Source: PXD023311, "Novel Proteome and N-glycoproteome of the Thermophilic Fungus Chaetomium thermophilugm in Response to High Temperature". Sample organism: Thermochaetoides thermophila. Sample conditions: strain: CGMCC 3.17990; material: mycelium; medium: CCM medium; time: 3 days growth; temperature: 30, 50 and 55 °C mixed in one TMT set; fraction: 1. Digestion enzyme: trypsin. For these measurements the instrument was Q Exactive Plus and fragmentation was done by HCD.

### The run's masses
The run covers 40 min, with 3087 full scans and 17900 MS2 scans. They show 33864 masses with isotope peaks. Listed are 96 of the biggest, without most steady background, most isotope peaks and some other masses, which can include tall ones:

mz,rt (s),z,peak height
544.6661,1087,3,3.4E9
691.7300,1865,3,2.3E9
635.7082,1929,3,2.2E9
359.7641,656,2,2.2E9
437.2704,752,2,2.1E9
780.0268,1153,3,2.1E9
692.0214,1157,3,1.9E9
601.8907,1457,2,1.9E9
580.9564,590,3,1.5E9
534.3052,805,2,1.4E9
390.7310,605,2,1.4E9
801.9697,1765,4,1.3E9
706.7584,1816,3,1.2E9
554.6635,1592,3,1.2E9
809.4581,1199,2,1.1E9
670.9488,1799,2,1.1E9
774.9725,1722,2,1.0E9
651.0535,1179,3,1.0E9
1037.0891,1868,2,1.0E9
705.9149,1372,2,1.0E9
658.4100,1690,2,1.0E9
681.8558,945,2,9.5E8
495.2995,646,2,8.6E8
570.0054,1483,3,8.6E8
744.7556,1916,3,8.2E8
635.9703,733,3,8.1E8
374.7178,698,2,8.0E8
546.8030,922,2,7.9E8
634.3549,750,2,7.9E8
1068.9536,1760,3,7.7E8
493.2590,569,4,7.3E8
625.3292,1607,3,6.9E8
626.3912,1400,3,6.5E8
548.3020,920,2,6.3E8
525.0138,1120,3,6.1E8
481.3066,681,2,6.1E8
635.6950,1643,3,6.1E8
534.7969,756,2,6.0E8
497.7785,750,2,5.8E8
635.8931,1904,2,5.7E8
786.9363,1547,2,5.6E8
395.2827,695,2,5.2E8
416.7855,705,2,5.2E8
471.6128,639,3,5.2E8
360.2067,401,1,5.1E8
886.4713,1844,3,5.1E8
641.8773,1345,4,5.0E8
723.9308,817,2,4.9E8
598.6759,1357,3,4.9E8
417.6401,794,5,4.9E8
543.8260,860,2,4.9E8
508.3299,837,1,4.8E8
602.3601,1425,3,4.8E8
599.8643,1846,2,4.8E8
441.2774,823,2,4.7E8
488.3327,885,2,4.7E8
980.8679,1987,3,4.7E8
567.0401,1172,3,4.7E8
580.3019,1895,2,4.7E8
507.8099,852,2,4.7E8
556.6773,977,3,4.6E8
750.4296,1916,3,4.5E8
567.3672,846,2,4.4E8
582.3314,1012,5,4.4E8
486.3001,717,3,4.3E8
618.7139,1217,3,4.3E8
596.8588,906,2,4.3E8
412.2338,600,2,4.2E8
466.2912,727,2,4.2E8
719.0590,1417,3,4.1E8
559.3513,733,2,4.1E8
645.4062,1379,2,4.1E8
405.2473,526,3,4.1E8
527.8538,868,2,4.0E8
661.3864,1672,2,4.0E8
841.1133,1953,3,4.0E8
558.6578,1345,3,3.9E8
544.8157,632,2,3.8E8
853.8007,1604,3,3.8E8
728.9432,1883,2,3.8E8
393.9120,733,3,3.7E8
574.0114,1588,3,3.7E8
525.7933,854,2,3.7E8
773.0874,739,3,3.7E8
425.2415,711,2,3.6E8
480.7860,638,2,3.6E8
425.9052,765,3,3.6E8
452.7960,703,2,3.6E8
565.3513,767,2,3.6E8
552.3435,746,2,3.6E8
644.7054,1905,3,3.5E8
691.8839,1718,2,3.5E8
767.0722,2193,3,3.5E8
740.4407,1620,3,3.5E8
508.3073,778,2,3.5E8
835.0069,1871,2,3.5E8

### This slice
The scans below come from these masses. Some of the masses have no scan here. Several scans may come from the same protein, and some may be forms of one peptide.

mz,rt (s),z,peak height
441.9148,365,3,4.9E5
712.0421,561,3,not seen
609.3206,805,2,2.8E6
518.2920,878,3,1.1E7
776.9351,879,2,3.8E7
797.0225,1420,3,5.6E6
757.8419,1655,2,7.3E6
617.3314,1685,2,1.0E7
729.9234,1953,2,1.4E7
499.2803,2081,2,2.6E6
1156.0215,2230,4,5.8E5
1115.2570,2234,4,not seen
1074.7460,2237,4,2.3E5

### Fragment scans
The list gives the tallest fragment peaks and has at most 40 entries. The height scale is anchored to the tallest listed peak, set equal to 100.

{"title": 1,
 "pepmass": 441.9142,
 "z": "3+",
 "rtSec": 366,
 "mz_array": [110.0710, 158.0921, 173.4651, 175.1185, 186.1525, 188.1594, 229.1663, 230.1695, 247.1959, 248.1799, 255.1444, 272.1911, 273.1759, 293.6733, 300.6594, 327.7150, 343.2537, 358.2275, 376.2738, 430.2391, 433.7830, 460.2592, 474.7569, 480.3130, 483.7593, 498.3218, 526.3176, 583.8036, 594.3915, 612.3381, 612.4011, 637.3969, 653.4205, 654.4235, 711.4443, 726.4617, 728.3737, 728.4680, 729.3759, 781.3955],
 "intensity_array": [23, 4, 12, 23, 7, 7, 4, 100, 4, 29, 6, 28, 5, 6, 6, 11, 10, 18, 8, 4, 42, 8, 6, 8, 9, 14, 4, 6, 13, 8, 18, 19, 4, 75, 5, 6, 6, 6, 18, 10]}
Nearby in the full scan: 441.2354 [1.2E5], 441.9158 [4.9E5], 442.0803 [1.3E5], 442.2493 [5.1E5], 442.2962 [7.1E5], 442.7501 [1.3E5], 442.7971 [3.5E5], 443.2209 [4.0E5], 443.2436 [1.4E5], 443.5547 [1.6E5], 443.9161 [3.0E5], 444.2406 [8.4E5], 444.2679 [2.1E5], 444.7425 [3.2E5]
Ranking:
#1 [TMT6plex]-QPAPDRAPSR - 0.85
#2 other - 0.15
From: Translation initiation factor 4B-like protein (CTHT_0026950, G0S6U9, Chaetomium thermophilum)
Peak annotations: 175.1185: y1 +R, 430.2391: y4 +APS, 293.6733: y5++ +R, 483.7593: y9++, 358.2275: b1 +[TMT6plex]-Q, 526.3176: b3 +PA, 158.0921: y1-NH3, 781.3955: y7-NH3, 474.7569: b7-NH3++, 498.3218: a3, 230.1695: whole tag

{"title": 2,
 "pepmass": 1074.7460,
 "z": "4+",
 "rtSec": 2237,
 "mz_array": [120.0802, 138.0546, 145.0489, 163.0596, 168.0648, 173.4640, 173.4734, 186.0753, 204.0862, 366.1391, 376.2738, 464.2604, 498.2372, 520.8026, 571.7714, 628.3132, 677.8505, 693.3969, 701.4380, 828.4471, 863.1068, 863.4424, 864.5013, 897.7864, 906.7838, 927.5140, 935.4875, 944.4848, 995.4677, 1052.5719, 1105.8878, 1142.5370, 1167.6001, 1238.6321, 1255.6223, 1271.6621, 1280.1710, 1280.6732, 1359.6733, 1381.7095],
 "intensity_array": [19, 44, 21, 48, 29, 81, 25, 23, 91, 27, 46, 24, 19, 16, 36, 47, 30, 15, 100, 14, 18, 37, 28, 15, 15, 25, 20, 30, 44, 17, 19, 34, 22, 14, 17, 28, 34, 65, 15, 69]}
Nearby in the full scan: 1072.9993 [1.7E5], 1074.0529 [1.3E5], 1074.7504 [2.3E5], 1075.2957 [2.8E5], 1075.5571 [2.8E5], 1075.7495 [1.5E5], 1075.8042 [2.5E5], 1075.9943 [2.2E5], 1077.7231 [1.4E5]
Ranking:
#1 [TMT6plex]-DFATMAEFIVVATEDTVNK[TMT6plex] plus an N-glycan near 1737 Da; its composition is open - 0.90
From: Vacuolar protein sorting/targeting protein 10 (CTHT_0009300, G0S0A2, Chaetomium thermophilum)
Peak annotations: 376.2738: y1 +K[TMT6plex], 995.4677: b7, 1142.5370: b8 +F, 1255.6223: b9 +I, 138.0546: ox HexNAc fragment, 168.0648: ox HexNAc-2H2O, 186.0753: ox HexNAc-H2O, 204.0862: ox HexNAc, 366.1391: ox HexHexNAc, 1280.1710: Y0++, 1381.7095: Y1++, 120.0802: imm(F), 1280.6732: Y0++ isotope

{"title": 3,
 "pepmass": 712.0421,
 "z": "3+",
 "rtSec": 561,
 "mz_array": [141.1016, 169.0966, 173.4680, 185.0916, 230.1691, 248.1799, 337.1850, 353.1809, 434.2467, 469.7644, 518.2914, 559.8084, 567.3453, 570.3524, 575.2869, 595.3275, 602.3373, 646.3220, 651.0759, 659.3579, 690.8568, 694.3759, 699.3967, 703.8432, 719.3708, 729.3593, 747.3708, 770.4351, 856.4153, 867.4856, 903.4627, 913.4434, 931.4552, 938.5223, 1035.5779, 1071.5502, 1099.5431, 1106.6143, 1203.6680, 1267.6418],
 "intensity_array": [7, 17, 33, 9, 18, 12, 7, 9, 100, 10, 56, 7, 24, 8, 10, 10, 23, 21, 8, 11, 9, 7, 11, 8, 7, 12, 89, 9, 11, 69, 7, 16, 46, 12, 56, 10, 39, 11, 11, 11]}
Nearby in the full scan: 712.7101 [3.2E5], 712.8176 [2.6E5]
Ranking:
#1 [TMT6plex]-ESEATPSPAPAPAEH[Carbamidomethyl]K[TMT6plex] - 0.90
From: Translation initiation factor 4B-like protein (CTHT_0026950, G0S6U9, Chaetomium thermophilum)
Peak annotations: 570.3524: y2 +H[Carbamidomethyl]K[TMT6plex], 699.3967: y3 +E, 770.4351: y4 +A, 867.4856: y5 +P, 434.2467: y5++, 938.5223: y6 +A, 469.7644: y6++, 1035.5779: y7 +P, 518.2914: y7++, 1106.6143: y8 +A, 1203.6680: y9 +P, 602.3373: y9++, 694.3759: y11++ +PS, 575.2869: b3 +[TMT6plex]-ESE, 646.3220: b4 +A, 747.3708: b5 +T, 931.4552: b7 +PS, 1099.5431: b9 +PA, 1267.6418: b11 +PA, 729.3593: b5-H2O, 913.4434: b7-H2O, 719.3708: a5, 903.4627: a7, 1071.5502: a9, 141.1016: int. PA-CO, 169.0966: int. PA, 185.0916: int. PS, 337.1850: int. PAPA, 353.1809: int. PSPA, 230.1691: whole tag

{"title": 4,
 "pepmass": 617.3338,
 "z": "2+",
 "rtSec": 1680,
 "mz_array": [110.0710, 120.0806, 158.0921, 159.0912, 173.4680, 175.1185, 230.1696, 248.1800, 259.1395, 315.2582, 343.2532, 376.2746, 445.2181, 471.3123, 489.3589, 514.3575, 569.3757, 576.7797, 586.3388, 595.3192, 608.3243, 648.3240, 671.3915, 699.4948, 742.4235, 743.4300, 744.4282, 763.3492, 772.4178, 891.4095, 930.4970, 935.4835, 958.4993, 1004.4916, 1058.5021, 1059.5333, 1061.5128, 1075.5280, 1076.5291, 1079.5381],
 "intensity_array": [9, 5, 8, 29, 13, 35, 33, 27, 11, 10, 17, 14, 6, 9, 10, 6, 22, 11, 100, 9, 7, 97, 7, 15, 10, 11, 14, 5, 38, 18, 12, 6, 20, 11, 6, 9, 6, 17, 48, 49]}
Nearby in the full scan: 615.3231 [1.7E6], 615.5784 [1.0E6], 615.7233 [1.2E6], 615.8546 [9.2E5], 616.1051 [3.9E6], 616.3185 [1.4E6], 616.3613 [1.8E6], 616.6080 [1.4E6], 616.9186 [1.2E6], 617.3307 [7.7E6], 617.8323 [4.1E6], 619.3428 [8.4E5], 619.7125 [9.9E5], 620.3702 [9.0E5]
Ranking:
#1 [TMT6plex]-LQDWWTR - 0.99
From: 2-dehydropantoate 2-reductase (CTHT_0043150, G0SAQ8, Chaetomium thermophilum)
Peak annotations: 175.1185: y1 +R, 648.3240: y4 +WWT, 763.3492: y5 +D, 891.4095: y6 +Q, 343.2532: b1 +[TMT6plex]-L, 471.3123: b2 +Q, 586.3388: b3 +D, 772.4178: b4 +W, 958.4993: b5 +W, 158.0921: y1-NH3, 259.1395: y2-NH3, 445.2181: y3-NH3, 315.2582: a1, 744.4282: a4, 930.4970: a5, 608.3243: precursor-H2O++, 159.0912: imm(W), 230.1696: whole tag

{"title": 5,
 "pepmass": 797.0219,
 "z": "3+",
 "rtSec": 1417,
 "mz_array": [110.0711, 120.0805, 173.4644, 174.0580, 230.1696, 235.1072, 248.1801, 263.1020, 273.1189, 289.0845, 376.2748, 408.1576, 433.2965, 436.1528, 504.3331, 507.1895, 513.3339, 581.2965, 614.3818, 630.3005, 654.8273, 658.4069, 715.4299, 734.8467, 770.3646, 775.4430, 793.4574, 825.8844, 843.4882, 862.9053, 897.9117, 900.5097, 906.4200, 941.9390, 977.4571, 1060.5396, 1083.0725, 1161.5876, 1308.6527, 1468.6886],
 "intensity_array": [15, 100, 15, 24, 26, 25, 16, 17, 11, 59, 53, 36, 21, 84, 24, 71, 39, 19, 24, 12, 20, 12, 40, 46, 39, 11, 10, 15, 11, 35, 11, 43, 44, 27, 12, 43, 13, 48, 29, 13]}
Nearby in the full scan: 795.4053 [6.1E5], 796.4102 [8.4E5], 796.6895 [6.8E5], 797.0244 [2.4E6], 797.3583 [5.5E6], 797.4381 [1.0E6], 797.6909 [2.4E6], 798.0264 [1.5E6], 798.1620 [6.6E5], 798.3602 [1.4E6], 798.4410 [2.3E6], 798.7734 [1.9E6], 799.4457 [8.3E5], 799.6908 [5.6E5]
Ranking:
#1 [Acetyl]-MDFAASGQAC[Carbamidomethyl]FTC[Carbamidomethyl]GQTTHK[TMT6plex] - 0.99
From: DNA-binding protein hexbp-like protein (CTHT_0063610, G0SEG0, Chaetomium thermophilum)
Peak annotations: 376.2748: y1 +K[TMT6plex], 513.3339: y2 +H, 614.3818: y3 +T, 715.4299: y4 +T, 843.4882: y5 +Q, 900.5097: y6 +G, 1060.5396: y7 +C[Carbamidomethyl], 1161.5876: y8 +T, 581.2965: y8++, 1308.6527: y9 +F, 654.8273: y9++, 1468.6886: y10 +C[Carbamidomethyl], 734.8467: y10++, 770.3646: y11++ +A, 862.9053: y13++ +GQ, 906.4200: y14++ +S, 941.9390: y15++ +A, 977.4571: y16++ +A, 174.0580: b1 +[Acetyl]-M, 289.0845: b2 +D, 436.1528: b3 +F, 507.1895: b4 +A, 825.8844: y12-NH3++, 897.9117: y14-NH3++, 408.1576: a3, 235.1072: int. DF-CO, 263.1020: int. DF, 273.1189: int. SGQ, 110.0711: imm(H), 120.0805: imm(F), 230.1696: whole tag

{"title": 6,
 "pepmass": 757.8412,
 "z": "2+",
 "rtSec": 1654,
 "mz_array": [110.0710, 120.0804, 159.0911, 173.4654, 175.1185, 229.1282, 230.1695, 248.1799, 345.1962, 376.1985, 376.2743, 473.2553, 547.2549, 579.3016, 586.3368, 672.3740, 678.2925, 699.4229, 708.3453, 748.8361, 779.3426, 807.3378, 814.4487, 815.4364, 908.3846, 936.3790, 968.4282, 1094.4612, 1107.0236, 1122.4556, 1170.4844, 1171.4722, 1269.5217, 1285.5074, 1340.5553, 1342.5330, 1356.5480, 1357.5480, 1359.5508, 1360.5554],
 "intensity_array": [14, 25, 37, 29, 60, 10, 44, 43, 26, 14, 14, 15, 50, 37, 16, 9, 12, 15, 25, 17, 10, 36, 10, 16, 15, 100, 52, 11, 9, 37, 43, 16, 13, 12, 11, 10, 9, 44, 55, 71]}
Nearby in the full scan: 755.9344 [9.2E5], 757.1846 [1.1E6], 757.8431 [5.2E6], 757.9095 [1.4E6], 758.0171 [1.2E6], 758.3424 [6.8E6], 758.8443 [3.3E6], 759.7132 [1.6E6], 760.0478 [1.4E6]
Ranking:
#1 [TMT6plex]-DSDMEEWFAR - 0.99
From: Vacuolar protein sorting/targeting protein 10 (CTHT_0009300, G0S0A2, Chaetomium thermophilum)
Peak annotations: 175.1185: y1 +R, 579.3016: y4 +WFA, 708.3453: y5 +E, 968.4282: y7 +ME, 1170.4844: y9 +SD, 345.1962: b1 +[TMT6plex]-D, 547.2549: b3 +SD, 678.2925: b4 +M, 807.3378: b5 +E, 936.3790: b6 +E, 1122.4556: b7 +W, 1269.5217: b8 +F, 1340.5553: b9 +A, 229.1282: y2-NH3, 376.1985: y3-NH3, 779.3426: a5, 908.3846: a6, 1094.4612: a7, 748.8361: precursor-H2O++, 120.0804: imm(F), 159.0911: imm(W), 230.1695: whole tag

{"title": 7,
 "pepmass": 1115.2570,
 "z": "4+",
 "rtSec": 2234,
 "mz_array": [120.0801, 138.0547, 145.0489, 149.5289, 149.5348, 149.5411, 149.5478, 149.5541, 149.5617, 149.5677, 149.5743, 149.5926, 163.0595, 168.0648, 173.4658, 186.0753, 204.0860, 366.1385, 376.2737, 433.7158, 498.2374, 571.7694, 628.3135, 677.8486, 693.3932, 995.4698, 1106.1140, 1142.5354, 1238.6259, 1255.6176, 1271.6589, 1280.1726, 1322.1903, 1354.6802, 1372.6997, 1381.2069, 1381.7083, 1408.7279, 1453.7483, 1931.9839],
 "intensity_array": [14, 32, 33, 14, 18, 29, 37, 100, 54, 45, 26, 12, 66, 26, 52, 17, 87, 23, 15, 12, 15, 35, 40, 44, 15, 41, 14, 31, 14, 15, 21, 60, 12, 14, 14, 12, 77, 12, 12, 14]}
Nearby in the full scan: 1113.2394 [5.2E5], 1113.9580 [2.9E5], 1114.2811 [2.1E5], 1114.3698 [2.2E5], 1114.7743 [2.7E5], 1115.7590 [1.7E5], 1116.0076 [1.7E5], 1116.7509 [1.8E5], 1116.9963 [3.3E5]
Ranking:
#1 [TMT6plex]-DFATMAEFIVVATEDTVNK[TMT6plex] carrying about 1899 Da of N-glycan of unsettled composition - 0.90
From: Vacuolar protein sorting/targeting protein 10 (CTHT_0009300, G0S0A2, Chaetomium thermophilum)
Peak annotations: 376.2737: y1 +K[TMT6plex], 995.4698: b7, 1142.5354: b8 +F, 1255.6176: b9 +I, 1354.6802: b10 +V, 1453.7483: b11 +V, 138.0547: ox HexNAc fragment, 168.0648: ox HexNAc-2H2O, 186.0753: ox HexNAc-H2O, 204.0860: ox HexNAc, 366.1385: ox HexHexNAc, 1280.1726: Y0++, 1381.7083: Y1++, 120.0801: imm(F)

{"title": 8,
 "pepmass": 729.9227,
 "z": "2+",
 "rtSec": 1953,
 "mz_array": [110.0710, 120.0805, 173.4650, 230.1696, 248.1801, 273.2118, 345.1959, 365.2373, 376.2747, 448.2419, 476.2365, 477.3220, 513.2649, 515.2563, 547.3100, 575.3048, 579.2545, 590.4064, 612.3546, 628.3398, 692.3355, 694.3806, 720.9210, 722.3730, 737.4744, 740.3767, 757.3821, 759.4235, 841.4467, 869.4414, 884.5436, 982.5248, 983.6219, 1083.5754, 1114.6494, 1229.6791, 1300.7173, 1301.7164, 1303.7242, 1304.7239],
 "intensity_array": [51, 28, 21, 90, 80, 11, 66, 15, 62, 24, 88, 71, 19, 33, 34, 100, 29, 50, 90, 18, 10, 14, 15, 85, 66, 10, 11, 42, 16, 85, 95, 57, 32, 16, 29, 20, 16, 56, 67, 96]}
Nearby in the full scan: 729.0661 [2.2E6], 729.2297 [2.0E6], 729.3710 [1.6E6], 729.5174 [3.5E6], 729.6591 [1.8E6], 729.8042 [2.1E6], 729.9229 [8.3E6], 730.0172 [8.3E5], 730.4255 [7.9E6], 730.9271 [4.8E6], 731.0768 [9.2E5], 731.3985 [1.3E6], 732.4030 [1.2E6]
Ranking:
#1 [TMT6plex]-DMVFFITK[TMT6plex] - 0.99
From: Vacuolar protein sorting/targeting protein 10 (CTHT_0009300, G0S0A2, Chaetomium thermophilum)
Peak annotations: 376.2747: y1 +K[TMT6plex], 477.3220: y2 +T, 590.4064: y3 +I, 737.4744: y4 +F, 884.5436: y5 +F, 1114.6494: y7 +MV, 345.1959: b1 +[TMT6plex]-D, 476.2365: b2 +M, 575.3048: b3 +V, 722.3730: b4 +F, 869.4414: b5 +F, 982.5248: b6 +I, 1083.5754: b7 +T, 448.2419: a2, 547.3100: a3, 694.3806: a4, 841.4467: a5, 720.9210: precursor-H2O++, 120.0805: imm(F), 230.1696: whole tag

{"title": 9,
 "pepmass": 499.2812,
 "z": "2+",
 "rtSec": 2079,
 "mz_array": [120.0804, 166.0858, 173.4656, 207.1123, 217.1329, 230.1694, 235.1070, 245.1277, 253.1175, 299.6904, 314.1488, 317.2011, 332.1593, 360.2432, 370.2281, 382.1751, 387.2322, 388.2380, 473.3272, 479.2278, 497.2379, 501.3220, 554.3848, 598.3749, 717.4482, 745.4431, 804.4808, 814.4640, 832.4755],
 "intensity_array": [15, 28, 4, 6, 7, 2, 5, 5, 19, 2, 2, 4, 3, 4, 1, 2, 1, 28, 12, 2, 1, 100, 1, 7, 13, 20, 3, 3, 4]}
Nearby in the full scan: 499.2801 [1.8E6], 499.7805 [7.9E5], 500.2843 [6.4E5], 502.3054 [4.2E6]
Ranking:
#1 [TMT6plex]-SALPFSF - 0.99
From: Meiotic expression up-regulated protein 6 PH domain-containing protein (CTHT_0073550, G0SHV9, Chaetomium thermophilum)
Peak annotations: 166.0858: y1 +F, 253.1175: y2 +S, 497.2379: y4 +PF, 317.2011: b1 +[TMT6plex]-S, 388.2380: b2 +A, 501.3220: b3 +L, 598.3749: b4 +P, 745.4431: b5 +F, 832.4755: b6 +S, 235.1070: y2-H2O, 382.1751: y3-H2O, 479.2278: y4-H2O, 370.2281: b2-H2O, 814.4640: b6-H2O, 360.2432: a2, 473.3272: a3, 717.4482: a5, 804.4808: a6, 217.1329: int. PF-CO, 245.1277: int. PF, 314.1488: int. PFS-H2O, 332.1593: int. PFS, 120.0804: imm(F), 230.1694: whole tag

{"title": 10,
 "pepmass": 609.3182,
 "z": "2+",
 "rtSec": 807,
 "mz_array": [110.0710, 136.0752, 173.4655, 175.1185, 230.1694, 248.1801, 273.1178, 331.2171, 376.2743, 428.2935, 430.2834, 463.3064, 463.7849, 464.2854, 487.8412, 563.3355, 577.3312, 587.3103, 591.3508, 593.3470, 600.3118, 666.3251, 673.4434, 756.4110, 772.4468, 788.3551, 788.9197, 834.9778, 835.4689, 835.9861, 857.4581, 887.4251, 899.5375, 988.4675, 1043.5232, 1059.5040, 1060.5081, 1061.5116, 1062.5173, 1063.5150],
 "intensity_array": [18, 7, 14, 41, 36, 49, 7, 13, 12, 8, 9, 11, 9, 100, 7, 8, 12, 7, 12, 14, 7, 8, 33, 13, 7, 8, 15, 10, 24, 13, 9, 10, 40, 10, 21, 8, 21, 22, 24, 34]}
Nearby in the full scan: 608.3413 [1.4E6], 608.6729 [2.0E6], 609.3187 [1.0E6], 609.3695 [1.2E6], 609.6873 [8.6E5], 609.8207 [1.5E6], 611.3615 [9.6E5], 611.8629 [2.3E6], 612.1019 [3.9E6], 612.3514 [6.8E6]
Ranking:
#1 [TMT6plex]-TVYYTADR - 0.99
From: Vacuolar protein sorting/targeting protein 10 (CTHT_0009300, G0S0A2, Chaetomium thermophilum)
Peak annotations: 175.1185: y1 +R, 788.3551: y6, 887.4251: y7 +V, 331.2171: b1 +[TMT6plex]-T, 430.2834: b2 +V, 593.3470: b3 +Y, 756.4110: b4 +Y, 857.4581: b5 +T, 1043.5232: b7 +AD, 273.1178: y2-NH3, 600.3118: precursor-H2O++, 136.0752: imm(Y), 230.1694: whole tag

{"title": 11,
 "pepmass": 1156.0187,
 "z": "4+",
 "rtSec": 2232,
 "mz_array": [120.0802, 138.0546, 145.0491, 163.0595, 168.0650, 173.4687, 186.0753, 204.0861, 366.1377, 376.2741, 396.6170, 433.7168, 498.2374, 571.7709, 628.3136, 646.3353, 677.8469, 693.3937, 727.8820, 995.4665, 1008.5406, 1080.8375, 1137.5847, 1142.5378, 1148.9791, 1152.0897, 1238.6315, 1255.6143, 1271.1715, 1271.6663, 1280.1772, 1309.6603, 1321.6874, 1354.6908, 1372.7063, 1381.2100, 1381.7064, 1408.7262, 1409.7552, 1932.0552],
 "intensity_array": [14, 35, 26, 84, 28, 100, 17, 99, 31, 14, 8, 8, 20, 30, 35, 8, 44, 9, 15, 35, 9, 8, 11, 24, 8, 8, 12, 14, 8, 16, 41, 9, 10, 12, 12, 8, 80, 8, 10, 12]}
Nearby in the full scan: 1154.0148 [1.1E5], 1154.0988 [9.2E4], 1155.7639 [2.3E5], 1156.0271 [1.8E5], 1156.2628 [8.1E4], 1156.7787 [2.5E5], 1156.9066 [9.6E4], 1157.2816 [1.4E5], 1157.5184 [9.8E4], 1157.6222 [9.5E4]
Ranking:
#1 [TMT6plex]-DFATMAEFIVVATEDTVNK[TMT6plex] carrying about 2061 Da of N-glycan of unsettled composition, taking the precursor as the M+1 isotope peak - 0.90
From: Vacuolar protein sorting/targeting protein 10 (CTHT_0009300, G0S0A2, Chaetomium thermophilum)
Peak annotations: 376.2741: y1 +K[TMT6plex], 995.4665: b7, 1142.5378: b8 +F, 1255.6143: b9 +I, 1354.6908: b10 +V, 646.3353: b4-H2O, 138.0546: ox HexNAc fragment, 168.0650: ox HexNAc-2H2O, 186.0753: ox HexNAc-H2O, 204.0861: ox HexNAc, 366.1377: ox HexHexNAc, 727.8820: Y1+Fuc++++, 1280.1772: Y0++, 1381.7064: Y1++, 120.0802: imm(F)

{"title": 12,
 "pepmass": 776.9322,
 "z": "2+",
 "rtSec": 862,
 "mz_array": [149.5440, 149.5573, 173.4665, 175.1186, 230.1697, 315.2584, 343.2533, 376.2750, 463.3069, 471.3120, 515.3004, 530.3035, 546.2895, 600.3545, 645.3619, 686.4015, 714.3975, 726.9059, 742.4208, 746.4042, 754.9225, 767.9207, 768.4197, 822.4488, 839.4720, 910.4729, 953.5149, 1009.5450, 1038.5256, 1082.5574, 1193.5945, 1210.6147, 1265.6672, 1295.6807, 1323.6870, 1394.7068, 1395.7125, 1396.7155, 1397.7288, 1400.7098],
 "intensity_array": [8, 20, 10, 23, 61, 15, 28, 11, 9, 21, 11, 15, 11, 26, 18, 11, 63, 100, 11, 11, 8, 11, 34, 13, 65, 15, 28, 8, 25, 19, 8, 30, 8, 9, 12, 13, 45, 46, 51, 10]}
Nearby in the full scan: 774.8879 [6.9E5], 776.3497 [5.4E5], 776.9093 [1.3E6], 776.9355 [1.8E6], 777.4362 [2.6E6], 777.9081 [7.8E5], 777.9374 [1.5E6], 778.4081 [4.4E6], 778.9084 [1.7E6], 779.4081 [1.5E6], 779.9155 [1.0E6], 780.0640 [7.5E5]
Ranking:
#1 [TMT6plex]-LQENPPTAGQIR - 0.99
From: NADH dehydrogenase [ubiquinone] iron-sulfur protein 5 (CTHT_0065020, G0SG48, Chaetomium thermophilum)
Peak annotations: 175.1186: y1 +R, 645.3619: y6, 742.4208: y7 +P, 839.4720: y8 +P, 953.5149: y9 +N, 1082.5574: y10 +E, 1210.6147: y11 +Q, 343.2533: b1 +[TMT6plex]-L, 471.3120: b2 +Q, 600.3545: b3 +E, 714.3975: b4 +N, 1009.5450: b7 +PPT, 1265.6672: b10 +AGQ, 822.4488: y8-NH3, 1193.5945: y11-NH3, 315.2584: a1, 686.4015: a4, 768.4197: precursor-NH3++, 230.1697: whole tag

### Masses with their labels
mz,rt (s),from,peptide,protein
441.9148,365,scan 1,[TMT6plex]-QPAPDRAPSR,Translation initiation factor 4B-like protein (G0S6U9)
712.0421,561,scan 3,[TMT6plex]-ESEATPSPAPAPAEH[Carbamidomethyl]K[TMT6plex],Translation initiation factor 4B-like protein (G0S6U9)
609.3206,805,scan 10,[TMT6plex]-TVYYTADR,Vacuolar protein sorting/targeting protein 10 (G0S0A2)
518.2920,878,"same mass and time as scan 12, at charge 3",[TMT6plex]-LQENPPTAGQIR,NADH dehydrogenase [ubiquinone] iron-sulfur protein 5 (G0SG48)
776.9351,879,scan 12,[TMT6plex]-LQENPPTAGQIR,NADH dehydrogenase [ubiquinone] iron-sulfur protein 5 (G0SG48)
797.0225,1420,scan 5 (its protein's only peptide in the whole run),[Acetyl]-MDFAASGQAC[Carbamidomethyl]FTC[Carbamidomethyl]GQTTHK[TMT6plex],DNA-binding protein hexbp-like protein (G0SEG0) (rests on one peptide)
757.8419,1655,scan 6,[TMT6plex]-DSDMEEWFAR,Vacuolar protein sorting/targeting protein 10 (G0S0A2)
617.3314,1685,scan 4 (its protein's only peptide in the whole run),[TMT6plex]-LQDWWTR,2-dehydropantoate 2-reductase (G0SAQ8) (rests on one peptide)
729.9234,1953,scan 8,[TMT6plex]-DMVFFITK[TMT6plex],Vacuolar protein sorting/targeting protein 10 (G0S0A2)
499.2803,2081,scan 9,[TMT6plex]-SALPFSF,Meiotic expression up-regulated protein 6 PH domain-containing protein (G0SHV9)
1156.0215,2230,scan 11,"[TMT6plex]-DFATMAEFIVVATEDTVNK[TMT6plex] carrying about 2061 Da of N-glycan of unsettled composition, taking the precursor as the M+1 isotope peak",Vacuolar protein sorting/targeting protein 10 (G0S0A2)
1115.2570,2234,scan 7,"[TMT6plex]-DFATMAEFIVVATEDTVNK[TMT6plex], glycosylated (about 1899 Da of glycan, composition uncertain)",Vacuolar protein sorting/targeting protein 10 (G0S0A2)
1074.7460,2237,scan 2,"[TMT6plex]-DFATMAEFIVVATEDTVNK[TMT6plex], glycosylated (about 1737 Da of glycan, composition uncertain)",Vacuolar protein sorting/targeting protein 10 (G0S0A2)

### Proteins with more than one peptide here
- Scans 1 and 3: 2 peptides of Translation initiation factor 4B-like protein (CTHT_0026950, G0S6U9, Chaetomium thermophilum). These scans cover residues 410-425 and 449-458 of its 526 residues.
- Scans 2, 6, 7, 8, 10 and 11: 4 peptides of Vacuolar protein sorting/targeting protein 10 (CTHT_0009300, G0S0A2, Chaetomium thermophilum). These scans cover residues 560-569, 777-784, 787-794 and 920-938 of its 1528 residues.